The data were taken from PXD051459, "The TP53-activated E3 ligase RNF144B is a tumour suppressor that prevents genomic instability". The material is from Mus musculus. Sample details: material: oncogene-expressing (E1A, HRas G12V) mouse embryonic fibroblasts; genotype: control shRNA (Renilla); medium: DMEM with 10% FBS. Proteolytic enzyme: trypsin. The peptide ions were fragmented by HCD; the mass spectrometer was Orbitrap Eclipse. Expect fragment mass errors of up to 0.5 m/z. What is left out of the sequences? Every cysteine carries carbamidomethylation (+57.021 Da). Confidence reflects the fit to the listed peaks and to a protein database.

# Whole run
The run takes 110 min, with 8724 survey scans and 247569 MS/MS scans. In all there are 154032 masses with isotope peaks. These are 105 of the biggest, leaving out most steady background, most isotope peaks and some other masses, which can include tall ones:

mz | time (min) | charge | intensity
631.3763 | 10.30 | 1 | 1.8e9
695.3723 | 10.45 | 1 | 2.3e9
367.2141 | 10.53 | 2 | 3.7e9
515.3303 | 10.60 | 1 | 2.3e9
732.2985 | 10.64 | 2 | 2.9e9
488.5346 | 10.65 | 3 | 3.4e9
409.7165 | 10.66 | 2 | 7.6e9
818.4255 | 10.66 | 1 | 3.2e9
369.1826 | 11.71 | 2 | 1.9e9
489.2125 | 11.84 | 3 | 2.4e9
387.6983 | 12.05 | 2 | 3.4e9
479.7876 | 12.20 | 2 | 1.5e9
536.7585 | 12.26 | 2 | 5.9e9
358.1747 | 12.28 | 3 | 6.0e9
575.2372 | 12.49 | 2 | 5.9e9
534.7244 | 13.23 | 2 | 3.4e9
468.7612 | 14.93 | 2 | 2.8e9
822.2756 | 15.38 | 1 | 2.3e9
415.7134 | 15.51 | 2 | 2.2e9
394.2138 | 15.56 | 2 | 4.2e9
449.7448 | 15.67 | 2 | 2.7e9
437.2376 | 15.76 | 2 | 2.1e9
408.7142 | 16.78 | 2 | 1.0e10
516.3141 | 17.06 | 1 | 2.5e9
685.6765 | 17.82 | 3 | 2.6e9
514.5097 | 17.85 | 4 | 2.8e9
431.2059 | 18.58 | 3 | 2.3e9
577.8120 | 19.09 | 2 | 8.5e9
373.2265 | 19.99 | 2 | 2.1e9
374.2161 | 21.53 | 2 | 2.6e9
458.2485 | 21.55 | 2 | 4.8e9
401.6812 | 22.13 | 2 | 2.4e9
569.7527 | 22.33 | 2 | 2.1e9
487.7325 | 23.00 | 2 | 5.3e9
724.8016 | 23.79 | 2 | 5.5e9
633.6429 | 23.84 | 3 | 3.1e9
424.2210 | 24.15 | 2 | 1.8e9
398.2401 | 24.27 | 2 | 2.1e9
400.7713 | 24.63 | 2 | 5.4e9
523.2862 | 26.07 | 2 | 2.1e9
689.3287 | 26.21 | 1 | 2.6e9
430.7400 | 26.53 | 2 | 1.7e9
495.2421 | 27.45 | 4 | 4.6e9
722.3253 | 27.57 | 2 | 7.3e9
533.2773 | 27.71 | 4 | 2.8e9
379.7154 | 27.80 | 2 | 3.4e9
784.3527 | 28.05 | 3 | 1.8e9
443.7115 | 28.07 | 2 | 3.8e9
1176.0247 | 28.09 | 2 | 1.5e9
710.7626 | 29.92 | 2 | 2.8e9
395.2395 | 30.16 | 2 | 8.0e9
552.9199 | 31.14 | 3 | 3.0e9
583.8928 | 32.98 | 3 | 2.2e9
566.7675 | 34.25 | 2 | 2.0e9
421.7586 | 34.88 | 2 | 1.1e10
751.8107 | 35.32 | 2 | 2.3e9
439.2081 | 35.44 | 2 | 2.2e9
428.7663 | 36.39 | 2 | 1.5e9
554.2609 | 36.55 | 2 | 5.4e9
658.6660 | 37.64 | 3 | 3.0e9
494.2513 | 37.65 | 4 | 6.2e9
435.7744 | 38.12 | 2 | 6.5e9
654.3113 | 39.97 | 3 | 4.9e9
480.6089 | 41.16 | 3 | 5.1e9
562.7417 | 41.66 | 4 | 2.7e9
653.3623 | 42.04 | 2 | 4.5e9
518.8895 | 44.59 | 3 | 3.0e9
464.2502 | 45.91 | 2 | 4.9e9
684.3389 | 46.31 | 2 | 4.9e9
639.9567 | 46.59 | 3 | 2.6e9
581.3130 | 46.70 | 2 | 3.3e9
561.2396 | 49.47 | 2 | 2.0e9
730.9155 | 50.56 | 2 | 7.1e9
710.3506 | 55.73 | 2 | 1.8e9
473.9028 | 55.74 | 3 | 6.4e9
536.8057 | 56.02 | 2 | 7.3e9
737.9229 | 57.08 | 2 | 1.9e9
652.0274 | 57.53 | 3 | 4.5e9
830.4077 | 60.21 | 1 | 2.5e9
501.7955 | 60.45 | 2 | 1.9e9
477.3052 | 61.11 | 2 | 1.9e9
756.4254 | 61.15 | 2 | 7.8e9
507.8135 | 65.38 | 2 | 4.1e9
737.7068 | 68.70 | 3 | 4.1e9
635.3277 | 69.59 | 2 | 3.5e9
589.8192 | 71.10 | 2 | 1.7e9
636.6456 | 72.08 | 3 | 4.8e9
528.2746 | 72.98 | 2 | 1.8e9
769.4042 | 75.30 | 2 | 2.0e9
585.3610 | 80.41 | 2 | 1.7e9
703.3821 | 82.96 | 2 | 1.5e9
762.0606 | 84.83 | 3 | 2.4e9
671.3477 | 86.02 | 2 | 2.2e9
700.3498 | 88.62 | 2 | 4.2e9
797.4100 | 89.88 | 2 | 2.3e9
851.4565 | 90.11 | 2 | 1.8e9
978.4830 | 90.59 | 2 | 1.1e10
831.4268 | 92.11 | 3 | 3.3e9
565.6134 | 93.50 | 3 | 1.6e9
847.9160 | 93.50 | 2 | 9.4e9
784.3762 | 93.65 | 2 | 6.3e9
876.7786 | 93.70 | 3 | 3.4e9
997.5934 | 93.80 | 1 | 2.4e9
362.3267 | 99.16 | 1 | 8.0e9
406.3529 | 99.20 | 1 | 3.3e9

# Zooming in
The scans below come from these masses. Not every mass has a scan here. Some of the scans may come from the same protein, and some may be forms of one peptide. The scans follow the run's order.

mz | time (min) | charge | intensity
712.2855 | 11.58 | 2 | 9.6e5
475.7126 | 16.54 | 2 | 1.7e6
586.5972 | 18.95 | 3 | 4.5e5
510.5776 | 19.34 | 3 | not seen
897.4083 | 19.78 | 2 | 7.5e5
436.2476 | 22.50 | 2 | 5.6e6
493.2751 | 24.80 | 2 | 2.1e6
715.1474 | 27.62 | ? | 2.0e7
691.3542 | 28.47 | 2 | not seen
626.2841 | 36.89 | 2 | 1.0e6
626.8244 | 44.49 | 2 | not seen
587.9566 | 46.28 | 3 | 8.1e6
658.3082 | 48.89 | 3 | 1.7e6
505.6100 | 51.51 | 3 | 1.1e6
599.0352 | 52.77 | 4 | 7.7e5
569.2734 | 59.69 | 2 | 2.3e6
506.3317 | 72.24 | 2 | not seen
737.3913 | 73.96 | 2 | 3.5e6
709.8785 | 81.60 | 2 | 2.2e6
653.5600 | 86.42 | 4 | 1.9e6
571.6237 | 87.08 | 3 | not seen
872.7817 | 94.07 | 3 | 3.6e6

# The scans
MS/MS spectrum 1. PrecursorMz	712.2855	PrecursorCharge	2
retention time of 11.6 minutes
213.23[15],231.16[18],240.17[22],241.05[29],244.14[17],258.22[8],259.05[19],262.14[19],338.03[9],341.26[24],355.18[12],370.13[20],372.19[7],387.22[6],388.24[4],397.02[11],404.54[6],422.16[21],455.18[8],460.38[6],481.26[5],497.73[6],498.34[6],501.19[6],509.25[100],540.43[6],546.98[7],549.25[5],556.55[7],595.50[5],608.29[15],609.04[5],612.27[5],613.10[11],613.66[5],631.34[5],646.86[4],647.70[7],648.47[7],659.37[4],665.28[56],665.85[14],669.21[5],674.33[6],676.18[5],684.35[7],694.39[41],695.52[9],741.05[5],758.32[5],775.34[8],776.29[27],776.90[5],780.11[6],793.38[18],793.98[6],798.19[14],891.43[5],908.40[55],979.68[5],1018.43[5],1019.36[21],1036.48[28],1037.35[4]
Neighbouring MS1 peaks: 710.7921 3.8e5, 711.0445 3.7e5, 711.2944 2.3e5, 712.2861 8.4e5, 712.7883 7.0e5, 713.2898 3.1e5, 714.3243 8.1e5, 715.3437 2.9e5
Peak labels: 231.16 [a2], 241.05 [b2-H2O], 244.14 [y2-H2O], 259.05 [b2], 262.14 [y2], 370.13 [b3-H2O], 422.16 [y3], 498.34 [b4-H2O], 509.25 [y4], 608.29 [y5], 613.10 [b5-H2O], 631.34 [b5], 665.28 [y6], 775.34 [y7-H2O], 776.29 [y7-NH3], 793.38 [y7], 891.43 [y8-NH3], 908.40 [y8], 1018.43 [y9-H2O], 1019.36 [y9-NH3], 1036.48 [y9], 1037.35 [y9 isotope]
Top candidate: EEEQDQGVSCDK, 0.99
Source protein: AT-rich interactive domain-containing protein 1A (Arid1a, A2BH40)

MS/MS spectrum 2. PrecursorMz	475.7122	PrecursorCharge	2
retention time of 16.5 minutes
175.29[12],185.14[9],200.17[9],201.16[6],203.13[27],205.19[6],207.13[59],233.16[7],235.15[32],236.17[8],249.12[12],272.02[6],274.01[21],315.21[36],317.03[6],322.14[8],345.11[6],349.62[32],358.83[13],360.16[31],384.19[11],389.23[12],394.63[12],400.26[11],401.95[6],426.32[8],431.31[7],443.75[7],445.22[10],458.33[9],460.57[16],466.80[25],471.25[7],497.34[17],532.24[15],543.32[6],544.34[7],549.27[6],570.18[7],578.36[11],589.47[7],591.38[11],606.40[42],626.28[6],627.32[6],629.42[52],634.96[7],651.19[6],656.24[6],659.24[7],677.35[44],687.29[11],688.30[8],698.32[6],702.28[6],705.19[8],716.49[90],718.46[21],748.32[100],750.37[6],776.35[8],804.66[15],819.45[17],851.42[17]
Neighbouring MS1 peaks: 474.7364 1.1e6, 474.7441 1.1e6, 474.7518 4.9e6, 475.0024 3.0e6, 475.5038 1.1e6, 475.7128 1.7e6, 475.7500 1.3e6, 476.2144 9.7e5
Peak labels: 175.29 [y1], 185.14 [b2-H2O], 203.13 [b2], 274.01 [b3], 345.11 [b4], 360.16 [y3], 458.33 [b5-H2O or y4-NH3], 466.80 [precursor-H2O++], 591.38 [b6], 606.40 [y5], 659.24 [y6-H2O], 677.35 [y6], 748.32 [y7], 776.35 [b8]
Top candidate: AMAAMDGQR, 0.95
Source protein: UBA-like domain-containing protein 2 (Ubald2, Q8BQH4)

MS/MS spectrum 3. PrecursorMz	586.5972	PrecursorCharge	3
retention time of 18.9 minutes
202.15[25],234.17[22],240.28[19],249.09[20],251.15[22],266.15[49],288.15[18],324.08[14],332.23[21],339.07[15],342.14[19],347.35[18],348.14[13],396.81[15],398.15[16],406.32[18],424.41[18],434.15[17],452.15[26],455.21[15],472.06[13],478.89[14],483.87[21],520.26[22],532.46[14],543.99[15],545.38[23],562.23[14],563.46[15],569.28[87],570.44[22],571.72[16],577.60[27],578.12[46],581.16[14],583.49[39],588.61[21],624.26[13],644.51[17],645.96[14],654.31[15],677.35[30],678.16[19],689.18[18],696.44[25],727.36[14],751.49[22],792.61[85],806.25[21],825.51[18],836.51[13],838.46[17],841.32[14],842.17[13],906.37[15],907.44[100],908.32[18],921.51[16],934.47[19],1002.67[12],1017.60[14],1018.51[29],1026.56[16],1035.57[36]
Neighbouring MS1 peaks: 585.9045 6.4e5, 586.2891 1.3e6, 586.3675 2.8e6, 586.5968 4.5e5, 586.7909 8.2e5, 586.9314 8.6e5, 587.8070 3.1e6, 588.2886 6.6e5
Peak labels: 202.15 [b2], 234.17 [y2], 347.35 [y3], 396.81 [y7++], 434.15 [y4 or b4-H2O], 452.15 [b4], 483.87 [b9++], 562.23 [y5], 677.35 [y6 or b7], 792.61 [y7], 921.51 [y8]
Top candidate: SNLHPAGCEDDQSLSK, 0.99
Source protein: Folliculin (Flcn, Q8QZS3)

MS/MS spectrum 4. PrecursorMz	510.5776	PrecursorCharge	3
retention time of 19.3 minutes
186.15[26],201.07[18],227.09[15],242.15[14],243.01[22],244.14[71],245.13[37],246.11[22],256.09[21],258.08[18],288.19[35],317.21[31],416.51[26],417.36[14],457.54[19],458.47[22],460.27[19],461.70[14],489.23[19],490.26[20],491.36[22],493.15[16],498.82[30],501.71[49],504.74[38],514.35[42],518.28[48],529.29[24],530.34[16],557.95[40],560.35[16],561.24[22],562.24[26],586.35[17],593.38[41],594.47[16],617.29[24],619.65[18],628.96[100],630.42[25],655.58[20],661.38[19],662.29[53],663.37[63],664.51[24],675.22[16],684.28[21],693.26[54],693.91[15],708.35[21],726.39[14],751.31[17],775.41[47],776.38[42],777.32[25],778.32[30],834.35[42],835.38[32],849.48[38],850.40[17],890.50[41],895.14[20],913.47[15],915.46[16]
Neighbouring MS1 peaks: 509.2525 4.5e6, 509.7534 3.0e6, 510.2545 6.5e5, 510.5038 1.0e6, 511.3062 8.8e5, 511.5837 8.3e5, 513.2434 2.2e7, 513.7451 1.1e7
Peak labels: 256.09 [b3-H2O], 288.19 [y2], 504.74 [precursor-H2O+++], 514.35 [y9++], 518.28 [y4], 557.95 [y10++], 593.38 [y11++], 617.29 [y5], 628.96 [y12++], 693.26 [y13++], 775.41 [y7], 890.50 [y8], 913.47 [b10]
Top candidate: GSEAASHDGTVTELR, 0.99
Source protein: Protein ELYS (Ahctf1, Q8CJF7)

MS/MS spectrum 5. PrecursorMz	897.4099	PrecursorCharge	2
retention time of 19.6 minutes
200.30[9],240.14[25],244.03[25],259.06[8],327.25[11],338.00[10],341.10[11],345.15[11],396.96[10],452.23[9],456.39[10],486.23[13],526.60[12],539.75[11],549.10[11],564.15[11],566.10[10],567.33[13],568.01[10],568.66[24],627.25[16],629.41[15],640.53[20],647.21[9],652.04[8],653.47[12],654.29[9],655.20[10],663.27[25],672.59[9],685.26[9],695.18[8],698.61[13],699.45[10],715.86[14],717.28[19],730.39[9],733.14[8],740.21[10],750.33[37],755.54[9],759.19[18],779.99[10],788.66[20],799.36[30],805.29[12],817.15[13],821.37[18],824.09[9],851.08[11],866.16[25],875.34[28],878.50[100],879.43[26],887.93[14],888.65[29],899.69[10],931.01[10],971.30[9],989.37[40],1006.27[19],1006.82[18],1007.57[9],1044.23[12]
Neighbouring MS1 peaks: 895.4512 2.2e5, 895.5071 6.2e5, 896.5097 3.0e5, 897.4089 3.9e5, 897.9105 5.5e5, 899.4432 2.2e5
Peak labels: 240.14 [b3-H2O], 327.25 [b4-H2O], 345.15 [b4], 663.27 [y6], 717.28 [b7], 750.33 [y7], 821.37 [y8], 878.50 [y9], 879.43 [y9 isotope], 888.65 [precursor-H2O++], 989.37 [y10-NH3], 1006.27 [y10]
Top candidate: GSISENEAQGASTQDTAK, 0.90
Source protein: Centromere-associated protein E (Cenpe, Q6RT24)

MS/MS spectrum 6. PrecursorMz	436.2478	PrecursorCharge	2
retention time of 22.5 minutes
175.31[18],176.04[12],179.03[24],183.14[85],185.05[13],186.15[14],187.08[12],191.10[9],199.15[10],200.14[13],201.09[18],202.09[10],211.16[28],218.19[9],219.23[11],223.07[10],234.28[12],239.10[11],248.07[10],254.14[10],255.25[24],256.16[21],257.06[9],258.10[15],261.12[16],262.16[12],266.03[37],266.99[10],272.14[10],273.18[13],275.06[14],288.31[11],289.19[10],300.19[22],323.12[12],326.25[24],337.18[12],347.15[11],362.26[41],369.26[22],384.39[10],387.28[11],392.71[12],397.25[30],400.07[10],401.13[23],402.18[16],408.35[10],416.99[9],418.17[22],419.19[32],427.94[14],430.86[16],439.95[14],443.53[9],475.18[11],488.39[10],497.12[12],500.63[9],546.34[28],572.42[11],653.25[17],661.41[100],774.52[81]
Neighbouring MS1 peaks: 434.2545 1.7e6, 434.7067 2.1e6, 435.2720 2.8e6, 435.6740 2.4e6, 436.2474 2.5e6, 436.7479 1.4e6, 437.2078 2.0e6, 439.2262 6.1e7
Peak labels: 183.14 [a2], 211.16 [b2], 326.25 [b3], 362.26 [y3], 397.25 [b4], 546.34 [y5], 661.41 [y6], 774.52 [y7]
Top candidate: PLDAISQK, 0.99
Source protein: Brefeldin A-inhibited guanine nucleotide-exchange protein 1 (Arfgef1, G3X9K3)

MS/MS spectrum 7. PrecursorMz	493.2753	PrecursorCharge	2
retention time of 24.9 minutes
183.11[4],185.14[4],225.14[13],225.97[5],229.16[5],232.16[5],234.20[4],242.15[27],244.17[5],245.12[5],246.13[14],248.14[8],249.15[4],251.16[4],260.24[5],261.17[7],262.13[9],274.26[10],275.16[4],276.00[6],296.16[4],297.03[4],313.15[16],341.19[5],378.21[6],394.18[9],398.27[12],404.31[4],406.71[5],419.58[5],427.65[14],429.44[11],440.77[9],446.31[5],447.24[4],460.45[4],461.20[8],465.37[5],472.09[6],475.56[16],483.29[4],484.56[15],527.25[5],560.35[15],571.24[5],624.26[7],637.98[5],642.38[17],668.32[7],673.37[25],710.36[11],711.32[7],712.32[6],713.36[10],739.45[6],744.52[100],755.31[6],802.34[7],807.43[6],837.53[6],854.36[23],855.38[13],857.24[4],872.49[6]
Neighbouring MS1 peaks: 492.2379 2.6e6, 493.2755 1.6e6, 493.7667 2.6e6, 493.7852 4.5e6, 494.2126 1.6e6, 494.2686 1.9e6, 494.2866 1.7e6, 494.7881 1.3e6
Peak labels: 225.14 [b2-NH3], 229.16 [y2-NH3], 242.15 [b2], 246.13 [y2], 296.16 [b3-NH3], 313.15 [b3], 398.27 [a4], 446.31 [y4], 484.56 [precursor-H2O++], 560.35 [y5], 673.37 [y6], 744.52 [y7], 854.36 [y8-H2O], 855.38 [y8-H2O isotope], 872.49 [y8]
Top candidate: LQALNAEAR, 0.99
Source protein: Up-regulator of cell proliferation (Urgcp, Q5NCI0)

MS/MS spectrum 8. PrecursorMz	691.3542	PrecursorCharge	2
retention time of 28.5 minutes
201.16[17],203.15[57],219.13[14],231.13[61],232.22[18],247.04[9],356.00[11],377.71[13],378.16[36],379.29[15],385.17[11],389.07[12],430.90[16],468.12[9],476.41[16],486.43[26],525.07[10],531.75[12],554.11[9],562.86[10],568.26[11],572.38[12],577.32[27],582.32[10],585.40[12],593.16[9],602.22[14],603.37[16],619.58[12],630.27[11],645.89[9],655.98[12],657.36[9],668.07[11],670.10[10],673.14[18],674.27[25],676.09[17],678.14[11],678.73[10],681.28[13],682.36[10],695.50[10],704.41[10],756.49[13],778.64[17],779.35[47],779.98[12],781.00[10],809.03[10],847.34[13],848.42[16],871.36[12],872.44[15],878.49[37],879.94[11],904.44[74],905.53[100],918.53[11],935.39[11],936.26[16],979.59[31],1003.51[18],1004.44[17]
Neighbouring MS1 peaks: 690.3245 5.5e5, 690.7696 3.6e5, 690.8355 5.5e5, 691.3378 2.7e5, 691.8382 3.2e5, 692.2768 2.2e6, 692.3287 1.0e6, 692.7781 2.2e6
Peak labels: 203.15 [b2], 385.17 [b4-H2O], 476.41 [y6 or a5], 577.32 [y7], 585.40 [b6-H2O], 603.37 [b6], 655.98 [y14++], 704.41 [b7], 779.35 [y9], 878.49 [y10], 979.59 [y11]
Top candidate: AMVTTVTTTGAGSGK, 0.99
Source protein: Volume-regulated anion channel subunit LRRC8E (Lrrc8e, Q66JT1)

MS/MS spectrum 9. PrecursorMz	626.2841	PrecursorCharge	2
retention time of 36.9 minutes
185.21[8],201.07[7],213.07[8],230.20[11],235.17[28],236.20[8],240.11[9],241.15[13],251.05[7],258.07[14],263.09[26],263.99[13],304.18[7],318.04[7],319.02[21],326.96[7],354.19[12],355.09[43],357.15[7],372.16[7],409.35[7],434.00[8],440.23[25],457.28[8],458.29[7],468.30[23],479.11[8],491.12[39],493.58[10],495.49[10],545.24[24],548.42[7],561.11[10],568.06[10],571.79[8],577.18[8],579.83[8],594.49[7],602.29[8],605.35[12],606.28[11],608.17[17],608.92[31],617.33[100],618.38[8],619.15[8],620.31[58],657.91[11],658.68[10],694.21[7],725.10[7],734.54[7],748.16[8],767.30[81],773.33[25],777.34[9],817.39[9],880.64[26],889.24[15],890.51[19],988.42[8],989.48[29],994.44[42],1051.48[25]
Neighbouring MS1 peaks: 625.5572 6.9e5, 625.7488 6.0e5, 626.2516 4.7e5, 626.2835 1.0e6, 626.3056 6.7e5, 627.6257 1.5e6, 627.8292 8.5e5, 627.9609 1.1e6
Peak labels: 230.20 [a2], 240.11 [b2-H2O], 241.15 [b2-NH3], 258.07 [b2], 319.02 [y3], 354.19 [b3-H2O], 355.09 [b3-NH3], 372.16 [b3], 434.00 [y4], 457.28 [a4], 468.30 [b4-NH3], 491.12 [y5], 602.29 [y6-H2O], 617.33 [precursor-H2O++], 620.31 [y6], 767.30 [y7], 994.44 [y9]
Top candidate: QENLFEGDSGR, 0.99
Source protein: Tetratricopeptide repeat protein 27 (Ttc27, Q8CD92)

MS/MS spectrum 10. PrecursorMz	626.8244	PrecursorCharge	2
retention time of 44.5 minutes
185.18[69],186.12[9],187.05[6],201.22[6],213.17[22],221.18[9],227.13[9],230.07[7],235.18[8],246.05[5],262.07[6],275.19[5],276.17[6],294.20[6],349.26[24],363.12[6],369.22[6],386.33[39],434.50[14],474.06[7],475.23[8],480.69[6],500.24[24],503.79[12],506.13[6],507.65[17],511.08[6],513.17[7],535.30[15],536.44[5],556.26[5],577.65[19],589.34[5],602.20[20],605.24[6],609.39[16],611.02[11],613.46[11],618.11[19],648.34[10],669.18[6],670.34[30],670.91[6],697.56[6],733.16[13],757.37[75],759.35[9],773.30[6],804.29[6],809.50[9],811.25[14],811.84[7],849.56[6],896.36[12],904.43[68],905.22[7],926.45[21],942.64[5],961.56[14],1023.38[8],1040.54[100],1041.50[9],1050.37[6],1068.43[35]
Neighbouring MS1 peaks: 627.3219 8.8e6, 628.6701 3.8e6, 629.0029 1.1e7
Peak labels: 185.18 [a2], 213.17 [b2], 276.17 [y2], 363.12 [y3], 535.30 [y5], 536.44 [y5 isotope], 577.65 [y10++], 605.24 [b5], 618.11 [precursor-H2O++], 648.34 [y6], 926.45 [y8], 1040.54 [y9], 1041.50 [y9 isotope]
Top candidate: VINDYLTASEK, 0.99
Source protein: Biogenesis of lysosome-related organelles complex 1 subunit 5 (Bloc1s5, Q8R015)

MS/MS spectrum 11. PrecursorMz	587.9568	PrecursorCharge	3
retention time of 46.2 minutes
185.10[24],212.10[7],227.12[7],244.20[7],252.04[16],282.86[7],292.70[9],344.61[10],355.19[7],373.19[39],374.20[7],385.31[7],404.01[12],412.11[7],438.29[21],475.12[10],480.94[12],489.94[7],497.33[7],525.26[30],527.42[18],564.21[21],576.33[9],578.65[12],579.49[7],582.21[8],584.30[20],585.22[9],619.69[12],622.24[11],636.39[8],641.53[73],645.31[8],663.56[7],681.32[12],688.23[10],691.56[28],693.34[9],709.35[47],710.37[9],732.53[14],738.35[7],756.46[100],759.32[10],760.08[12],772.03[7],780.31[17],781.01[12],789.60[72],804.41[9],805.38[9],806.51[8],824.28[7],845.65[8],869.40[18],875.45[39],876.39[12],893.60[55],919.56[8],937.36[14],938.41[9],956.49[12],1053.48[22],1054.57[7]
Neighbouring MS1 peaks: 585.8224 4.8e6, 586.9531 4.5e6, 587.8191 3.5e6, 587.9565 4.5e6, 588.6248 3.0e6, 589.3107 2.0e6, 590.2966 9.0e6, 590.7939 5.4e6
Peak labels: 185.10 [b2], 244.20 [y4++], 292.70 [y5++], 373.19 [y3], 374.20 [y3 isotope], 404.01 [b8++], 438.29 [b9-H2O++], 527.42 [y10++], 582.21 [precursor-H2O+++], 584.30 [y5], 585.22 [y5 isotope], 622.24 [b6], 681.32 [a7], 709.35 [b7], 710.37 [b7 isotope], 732.53 [y13++], 738.35 [y7-H2O], 756.46 [y7], 789.60 [y15++], 869.40 [y8], 875.45 [b9-H2O], 876.39 [b9-H2O isotope], 893.60 [b9], 956.49 [y9], 1053.48 [y10], 1054.57 [y10 isotope]
Top candidate: AIGGHWSPSLDGPNPEK, 0.99
Source protein: Cell division cycle and apoptosis regulator protein 1 (Ccar1, Q8CH18)

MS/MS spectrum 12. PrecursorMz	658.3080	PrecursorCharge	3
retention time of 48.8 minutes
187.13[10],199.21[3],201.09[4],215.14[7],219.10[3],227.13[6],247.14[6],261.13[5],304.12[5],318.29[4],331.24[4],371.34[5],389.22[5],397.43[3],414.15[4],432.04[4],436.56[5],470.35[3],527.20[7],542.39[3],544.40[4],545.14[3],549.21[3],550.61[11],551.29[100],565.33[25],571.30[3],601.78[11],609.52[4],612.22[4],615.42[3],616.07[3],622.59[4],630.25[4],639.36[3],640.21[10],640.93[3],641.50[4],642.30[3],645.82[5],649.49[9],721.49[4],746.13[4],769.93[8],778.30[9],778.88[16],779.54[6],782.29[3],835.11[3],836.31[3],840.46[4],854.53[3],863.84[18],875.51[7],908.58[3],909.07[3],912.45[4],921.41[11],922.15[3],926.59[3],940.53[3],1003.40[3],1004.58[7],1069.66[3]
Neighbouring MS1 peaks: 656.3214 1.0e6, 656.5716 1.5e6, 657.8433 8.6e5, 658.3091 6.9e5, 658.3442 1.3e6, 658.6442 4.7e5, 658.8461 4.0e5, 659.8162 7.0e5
Peak labels: 187.13 [y2-NH3], 219.10 [a2], 247.14 [b2], 261.13 [y3], 304.12 [b3], 318.29 [y4], 544.40 [y6], 551.29 [b10-H2O++], 778.30 [y15++], 835.11 [y16++], 863.84 [y17++], 921.41 [y18++], 940.53 [y10], 1069.66 [y11]
Top candidate: MDGIDEQNESAHTLLGGGK with an M+1 precursor, 0.90; MDGIDEQN[+0.9840]ESAHTLLGGGK, 0.05
Source protein: Centromere-associated protein E (Cenpe, Q6RT24)

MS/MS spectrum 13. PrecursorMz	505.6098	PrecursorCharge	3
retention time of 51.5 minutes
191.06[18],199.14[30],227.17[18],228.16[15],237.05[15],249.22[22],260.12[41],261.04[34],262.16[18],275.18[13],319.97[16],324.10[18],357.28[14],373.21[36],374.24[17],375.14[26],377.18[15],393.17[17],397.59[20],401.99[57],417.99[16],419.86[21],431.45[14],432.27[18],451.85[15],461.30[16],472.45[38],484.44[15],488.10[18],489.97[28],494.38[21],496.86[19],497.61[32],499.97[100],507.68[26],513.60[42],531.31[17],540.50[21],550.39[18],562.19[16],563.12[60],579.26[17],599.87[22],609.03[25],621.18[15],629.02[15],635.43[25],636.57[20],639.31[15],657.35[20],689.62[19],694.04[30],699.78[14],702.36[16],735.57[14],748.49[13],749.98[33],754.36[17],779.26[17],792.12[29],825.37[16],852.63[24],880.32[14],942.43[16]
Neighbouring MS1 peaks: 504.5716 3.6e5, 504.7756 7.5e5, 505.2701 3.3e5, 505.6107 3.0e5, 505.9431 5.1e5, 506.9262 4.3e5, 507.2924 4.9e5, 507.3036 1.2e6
Peak labels: 260.12 [y2], 373.21 [y3], 375.14 [y6++ or b6-H2O++], 472.45 [y4], 499.97 [precursor-H2O+++], 507.68 [y8++], 621.18 [b5-H2O], 635.43 [y5], 639.31 [b5], 694.04 [y11++], 748.49 [y6], 880.32 [b7]
Top candidate: QNMQHQLYVILK, 0.99
Source protein: Centrosomal protein of 55 kDa (Cep55, Q8BT07)

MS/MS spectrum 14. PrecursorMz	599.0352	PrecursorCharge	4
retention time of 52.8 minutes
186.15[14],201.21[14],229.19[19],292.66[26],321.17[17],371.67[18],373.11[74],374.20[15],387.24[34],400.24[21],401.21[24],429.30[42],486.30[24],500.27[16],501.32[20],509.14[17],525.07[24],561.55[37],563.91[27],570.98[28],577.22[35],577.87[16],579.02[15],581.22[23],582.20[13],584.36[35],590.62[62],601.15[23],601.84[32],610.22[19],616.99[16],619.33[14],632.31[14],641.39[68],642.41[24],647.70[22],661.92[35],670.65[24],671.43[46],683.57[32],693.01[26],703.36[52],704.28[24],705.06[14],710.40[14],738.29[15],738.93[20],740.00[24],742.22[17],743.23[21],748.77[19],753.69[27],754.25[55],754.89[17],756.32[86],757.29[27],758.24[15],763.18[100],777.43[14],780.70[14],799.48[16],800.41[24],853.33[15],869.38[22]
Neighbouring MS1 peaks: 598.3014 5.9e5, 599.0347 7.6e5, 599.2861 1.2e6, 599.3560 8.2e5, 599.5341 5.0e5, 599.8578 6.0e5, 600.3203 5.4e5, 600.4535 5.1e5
Compared with scan 11, the neutral mass is about 631.26 Da heavier. Recurring here: that scan's y3, y5, y5++, y7 and y8.
Peak labels: 186.15 [b2], 292.66 [y5++], 321.17 [y6++], 373.11 [y3], 374.20 [y3 isotope], 501.32 [b5], 570.98 [y11++], 584.36 [y5], 632.31 [b6], 641.39 [y6], 642.41 [y6 isotope], 661.92 [b13-H2O++], 703.36 [b7], 704.28 [b7 isotope], 756.32 [y7], 757.29 [y7 isotope], 763.18 [b15++], 869.38 [y8]
Top candidate: GKDEAMAIGGHWSPSLDGPNPEK, 0.99
Source protein: Cell division cycle and apoptosis regulator protein 1 (Ccar1, Q8CH18)

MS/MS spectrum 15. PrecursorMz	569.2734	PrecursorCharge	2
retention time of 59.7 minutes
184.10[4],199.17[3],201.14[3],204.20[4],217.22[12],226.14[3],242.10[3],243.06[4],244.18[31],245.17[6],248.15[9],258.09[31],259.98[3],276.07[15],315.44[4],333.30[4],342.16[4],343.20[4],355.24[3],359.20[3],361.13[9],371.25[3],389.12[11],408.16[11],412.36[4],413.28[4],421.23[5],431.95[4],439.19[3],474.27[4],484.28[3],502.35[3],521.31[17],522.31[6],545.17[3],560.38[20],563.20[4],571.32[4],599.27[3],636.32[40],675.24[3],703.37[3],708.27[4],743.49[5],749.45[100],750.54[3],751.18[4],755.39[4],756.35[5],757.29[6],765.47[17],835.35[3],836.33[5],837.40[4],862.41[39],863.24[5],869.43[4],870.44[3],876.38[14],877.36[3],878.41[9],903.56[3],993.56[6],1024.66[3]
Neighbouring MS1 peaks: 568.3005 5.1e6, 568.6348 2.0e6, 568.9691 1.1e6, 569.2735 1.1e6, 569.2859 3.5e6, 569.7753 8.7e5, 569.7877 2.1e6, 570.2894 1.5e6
Peak labels: 242.10 [b2-H2O], 243.06 [b2-NH3], 276.07 [y2], 361.13 [a3], 389.12 [b3], 474.27 [a4], 484.28 [b4-H2O], 502.35 [b4], 560.38 [precursor-H2O++], 571.32 [b5-H2O], 636.32 [y5], 749.45 [y6], 750.54 [y6 isotope], 862.41 [b7], 863.24 [b7 isotope], 878.41 [y7]
Top candidate: QMEISCLTR, 0.95
Source protein: Centromere-associated protein E (Cenpe, Q6RT24)

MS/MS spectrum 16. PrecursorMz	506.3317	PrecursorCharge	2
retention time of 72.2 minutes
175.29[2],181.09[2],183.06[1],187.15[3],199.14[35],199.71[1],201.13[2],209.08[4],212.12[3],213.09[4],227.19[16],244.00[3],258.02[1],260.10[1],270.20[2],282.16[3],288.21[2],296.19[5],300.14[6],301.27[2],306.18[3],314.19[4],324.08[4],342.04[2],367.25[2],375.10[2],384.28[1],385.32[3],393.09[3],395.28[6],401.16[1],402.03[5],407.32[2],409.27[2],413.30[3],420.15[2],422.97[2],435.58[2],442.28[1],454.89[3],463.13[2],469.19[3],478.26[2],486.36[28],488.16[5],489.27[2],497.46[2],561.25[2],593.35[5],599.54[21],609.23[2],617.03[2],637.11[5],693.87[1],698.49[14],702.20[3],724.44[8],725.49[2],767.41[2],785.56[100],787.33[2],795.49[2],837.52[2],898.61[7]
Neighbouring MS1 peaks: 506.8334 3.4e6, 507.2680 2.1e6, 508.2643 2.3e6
Peak labels: 199.14 [a2], 227.19 [b2], 296.19 [b3-H2O], 314.19 [b3], 385.32 [a4], 395.28 [b4-H2O], 413.30 [b4], 486.36 [y4], 599.54 [y5], 698.49 [y6], 724.44 [b7], 725.49 [b7 isotope], 785.56 [y7], 898.61 [y8]
Top candidate: LLSVLPTIR, 0.99
Source protein: Ubiquitin carboxyl-terminal hydrolase 5 (Usp5, P56399)

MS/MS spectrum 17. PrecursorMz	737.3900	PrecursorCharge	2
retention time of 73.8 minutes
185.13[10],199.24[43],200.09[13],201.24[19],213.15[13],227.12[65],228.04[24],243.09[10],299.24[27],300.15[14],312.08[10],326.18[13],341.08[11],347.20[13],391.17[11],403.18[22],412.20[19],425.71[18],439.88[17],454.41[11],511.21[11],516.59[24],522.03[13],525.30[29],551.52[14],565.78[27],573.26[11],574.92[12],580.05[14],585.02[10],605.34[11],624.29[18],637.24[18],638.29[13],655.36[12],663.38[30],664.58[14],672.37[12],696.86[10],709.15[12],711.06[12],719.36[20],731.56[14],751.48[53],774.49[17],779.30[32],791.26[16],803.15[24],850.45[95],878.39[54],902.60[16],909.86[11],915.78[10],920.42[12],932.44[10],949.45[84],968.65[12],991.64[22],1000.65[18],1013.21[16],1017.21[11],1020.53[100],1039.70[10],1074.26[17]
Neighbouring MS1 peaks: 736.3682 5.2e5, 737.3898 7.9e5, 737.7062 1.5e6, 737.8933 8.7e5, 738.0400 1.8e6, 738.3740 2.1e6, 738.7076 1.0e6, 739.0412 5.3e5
Peak labels: 199.24 [a2], 227.12 [b2], 326.18 [b3], 391.17 [y3], 425.71 [y7++], 454.41 [b4], 522.03 [y4], 525.30 [b5], 574.92 [y10++], 624.29 [b6 or y11++], 637.24 [y5], 751.48 [y6], 850.45 [y7], 932.44 [y8-NH3], 949.45 [y8], 1020.53 [y9]
Top candidate: ILVQAVVNDMTDR, 0.99
Source protein: Tetratricopeptide repeat protein 27 (Ttc27, Q8CD92)

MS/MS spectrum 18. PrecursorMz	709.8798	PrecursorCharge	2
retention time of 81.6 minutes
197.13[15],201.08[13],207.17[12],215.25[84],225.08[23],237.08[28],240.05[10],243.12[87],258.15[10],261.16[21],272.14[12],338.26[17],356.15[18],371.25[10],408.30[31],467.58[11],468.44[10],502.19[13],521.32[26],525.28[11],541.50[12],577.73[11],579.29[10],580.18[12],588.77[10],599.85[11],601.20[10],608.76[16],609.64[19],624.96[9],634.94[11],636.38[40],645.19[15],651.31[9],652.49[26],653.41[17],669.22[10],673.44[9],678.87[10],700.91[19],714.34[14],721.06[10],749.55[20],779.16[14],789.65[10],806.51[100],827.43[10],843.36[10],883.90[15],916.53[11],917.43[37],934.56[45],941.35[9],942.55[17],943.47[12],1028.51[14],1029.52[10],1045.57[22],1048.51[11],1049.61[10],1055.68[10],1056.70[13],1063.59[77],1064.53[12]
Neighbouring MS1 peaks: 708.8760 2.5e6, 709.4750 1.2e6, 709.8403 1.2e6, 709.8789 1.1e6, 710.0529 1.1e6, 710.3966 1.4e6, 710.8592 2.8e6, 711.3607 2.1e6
Peak labels: 215.25 [a2], 225.08 [b2-H2O], 243.12 [b2], 261.16 [y2], 338.26 [b3-H2O], 356.15 [b3], 408.30 [y3], 521.32 [y4], 636.38 [y5], 700.91 [precursor-H2O++], 749.55 [y6], 806.51 [y7], 916.53 [y8-H2O], 934.56 [y8], 1045.57 [y9-H2O], 1063.59 [y9], 1064.53 [y9 isotope]
Top candidate: EIIEQGIDLFNK, 0.99
Source protein: Brefeldin A-inhibited guanine nucleotide-exchange protein 1 (Arfgef1, G3X9K3)

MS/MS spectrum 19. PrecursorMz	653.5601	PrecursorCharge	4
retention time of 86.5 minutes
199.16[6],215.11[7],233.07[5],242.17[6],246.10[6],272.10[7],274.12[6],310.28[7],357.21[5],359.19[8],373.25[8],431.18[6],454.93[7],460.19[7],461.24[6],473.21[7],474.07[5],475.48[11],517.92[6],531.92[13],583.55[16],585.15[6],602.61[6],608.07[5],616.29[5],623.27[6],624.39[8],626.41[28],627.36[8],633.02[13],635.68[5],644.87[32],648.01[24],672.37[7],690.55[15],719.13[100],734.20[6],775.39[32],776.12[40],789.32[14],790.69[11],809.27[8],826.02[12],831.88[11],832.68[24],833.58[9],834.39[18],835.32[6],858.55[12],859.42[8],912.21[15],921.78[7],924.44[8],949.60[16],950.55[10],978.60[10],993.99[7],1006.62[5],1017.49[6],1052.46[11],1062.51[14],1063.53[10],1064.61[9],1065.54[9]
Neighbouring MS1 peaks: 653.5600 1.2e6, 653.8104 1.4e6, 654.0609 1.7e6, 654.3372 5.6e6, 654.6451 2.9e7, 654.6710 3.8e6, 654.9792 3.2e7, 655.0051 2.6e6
Peak labels: 359.19 [b3], 475.48 [b8++], 531.92 [b9++], 583.55 [y9++], 585.15 [y4], 626.41 [b6], 627.36 [b6 isotope], 633.02 [y10++], 672.37 [y5], 690.55 [y11++], 719.13 [y12++], 775.39 [y13++], 789.32 [b7], 809.27 [y6], 831.88 [y14++], 912.21 [y15++], 924.44 [y7], 949.60 [b8], 950.55 [b8 isotope], 1052.46 [y8], 1062.51 [b9], 1063.53 [b9 isotope]
Top candidate: KETPGLYCLLGDVLQDHSCYDK, 0.99
Source protein: Tetratricopeptide repeat protein 27 (Ttc27, Q8CD92)

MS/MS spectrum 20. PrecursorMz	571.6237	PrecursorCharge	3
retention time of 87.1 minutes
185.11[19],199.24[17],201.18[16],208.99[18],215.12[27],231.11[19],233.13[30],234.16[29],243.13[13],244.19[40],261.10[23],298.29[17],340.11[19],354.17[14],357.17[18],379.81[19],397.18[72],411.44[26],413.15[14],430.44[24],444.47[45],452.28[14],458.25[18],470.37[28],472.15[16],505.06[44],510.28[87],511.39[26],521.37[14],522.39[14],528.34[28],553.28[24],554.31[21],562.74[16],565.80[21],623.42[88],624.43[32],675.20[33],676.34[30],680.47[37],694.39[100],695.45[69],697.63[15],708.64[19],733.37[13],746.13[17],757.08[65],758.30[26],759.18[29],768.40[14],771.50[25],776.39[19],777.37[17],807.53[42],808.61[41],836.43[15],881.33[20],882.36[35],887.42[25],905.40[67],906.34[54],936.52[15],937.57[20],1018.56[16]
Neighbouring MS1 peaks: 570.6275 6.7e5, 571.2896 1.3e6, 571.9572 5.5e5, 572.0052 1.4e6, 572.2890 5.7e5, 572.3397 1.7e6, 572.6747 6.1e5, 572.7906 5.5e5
Peak labels: 199.24 [b4++ or y3++], 234.16 [y2], 340.11 [b3], 379.81 [b7-H2O++], 397.18 [y3 or b4], 510.28 [y4], 511.39 [y4 isotope], 528.34 [b5], 623.42 [y5], 624.43 [y5 isotope], 675.20 [b6], 694.39 [y6], 776.39 [b7], 807.53 [y7], 905.40 [b8], 936.52 [y8], 1018.56 [b9]
Top candidate: AHMGMFTELAILYSK with an M+1 precursor, 0.90
Source protein: Clathrin heavy chain 1 (Cltc, Q68FD5)

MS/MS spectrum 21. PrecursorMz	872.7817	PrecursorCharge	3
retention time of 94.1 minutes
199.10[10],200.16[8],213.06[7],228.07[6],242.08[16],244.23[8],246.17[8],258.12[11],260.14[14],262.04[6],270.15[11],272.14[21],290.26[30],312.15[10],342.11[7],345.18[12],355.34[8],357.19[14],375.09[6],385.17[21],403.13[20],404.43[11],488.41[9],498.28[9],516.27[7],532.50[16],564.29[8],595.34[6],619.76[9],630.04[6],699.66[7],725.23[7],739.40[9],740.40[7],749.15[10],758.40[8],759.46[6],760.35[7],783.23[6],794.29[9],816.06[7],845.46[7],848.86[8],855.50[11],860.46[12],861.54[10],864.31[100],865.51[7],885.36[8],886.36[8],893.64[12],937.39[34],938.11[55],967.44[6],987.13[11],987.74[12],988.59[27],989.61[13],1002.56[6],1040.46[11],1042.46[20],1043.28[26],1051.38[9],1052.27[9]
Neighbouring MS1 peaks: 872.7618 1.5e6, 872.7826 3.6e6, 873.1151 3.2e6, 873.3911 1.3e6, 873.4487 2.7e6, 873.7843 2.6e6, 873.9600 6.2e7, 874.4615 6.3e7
Peak labels: 262.04 [a2], 270.15 [y2-H2O], 272.14 [b2-H2O], 290.26 [b2], 375.09 [a3], 385.17 [b3-H2O], 403.13 [b3], 498.28 [b4-H2O], 516.27 [b4], 532.50 [y4], 758.40 [b12++ or y12++], 860.46 [y7], 864.31 [y14++], 937.39 [y15++], 987.13 [y16++], 988.59 [y8], 989.61 [y8 isotope], 1043.28 [b17++], 1051.38 [y17++]
Top candidate: ECIIQVFPDEFHLQTLNPFLR, 0.99
Source protein: Vacuolar protein sorting-associated protein 35 (Vps35, Q9EQH3)

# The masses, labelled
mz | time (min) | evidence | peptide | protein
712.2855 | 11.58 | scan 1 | EEEQDQGVSCDK | Arid1a
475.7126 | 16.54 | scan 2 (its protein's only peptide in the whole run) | AMAAMDGQR | Ubald2 (rests on one peptide)
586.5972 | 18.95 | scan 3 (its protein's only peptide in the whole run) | SNLHPAGCEDDQSLSK | Flcn (rests on one peptide)
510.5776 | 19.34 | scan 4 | GSEAASHDGTVTELR | Ahctf1
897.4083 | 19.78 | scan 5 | GSISENEAQGASTQDTAK | Cenpe
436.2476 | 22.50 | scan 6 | PLDAISQK | Arfgef1
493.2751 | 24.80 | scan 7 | LQALNAEAR | Urgcp
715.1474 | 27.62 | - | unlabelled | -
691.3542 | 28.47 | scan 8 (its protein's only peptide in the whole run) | AMVTTVTTTGAGSGK | Lrrc8e (rests on one peptide)
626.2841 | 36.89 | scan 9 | QENLFEGDSGR | Ttc27
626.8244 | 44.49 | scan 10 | VINDYLTASEK | Bloc1s5
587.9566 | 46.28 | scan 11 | AIGGHWSPSLDGPNPEK | Ccar1
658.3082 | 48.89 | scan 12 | MDGIDEQNESAHTLLGGGK with an M+1 precursor | Cenpe
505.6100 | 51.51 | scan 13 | QNMQHQLYVILK | Cep55
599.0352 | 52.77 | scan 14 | GKDEAMAIGGHWSPSLDGPNPEK | Ccar1
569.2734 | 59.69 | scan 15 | QMEISCLTR | Cenpe
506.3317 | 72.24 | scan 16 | LLSVLPTIR | Usp5
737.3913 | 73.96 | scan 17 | ILVQAVVNDMTDR | Ttc27
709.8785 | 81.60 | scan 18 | EIIEQGIDLFNK | Arfgef1
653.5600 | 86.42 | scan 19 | KETPGLYCLLGDVLQDHSCYDK | Ttc27
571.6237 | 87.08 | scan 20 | AHMGMFTELAILYSK with an M+1 precursor | Cltc
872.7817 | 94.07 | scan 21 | ECIIQVFPDEFHLQTLNPFLR | Vps35

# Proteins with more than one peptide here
- Scans 5, 12 and 15: 3 peptides of Centromere-associated protein E (Cenpe, Q6RT24). These scans cover residues 1011-1029, 1251-1268 and 1335-1343 of its 2474 residues.
- Scans 6 and 18: 2 peptides of Brefeldin A-inhibited guanine nucleotide-exchange protein 1 (Arfgef1, G3X9K3). These scans cover residues 697-708 and 1558-1565 of its 1846 residues.
- Scans 9, 17 and 19: 3 peptides of Tetratricopeptide repeat protein 27 (Ttc27, Q8CD92). These scans cover residues 221-231, 500-521 and 674-686 of its 847 residues.
- Scans 11 and 14: 2 peptides of Cell division cycle and apoptosis regulator protein 1 (Ccar1, Q8CH18). These scans cover residues 490-512 of its 1146 residues.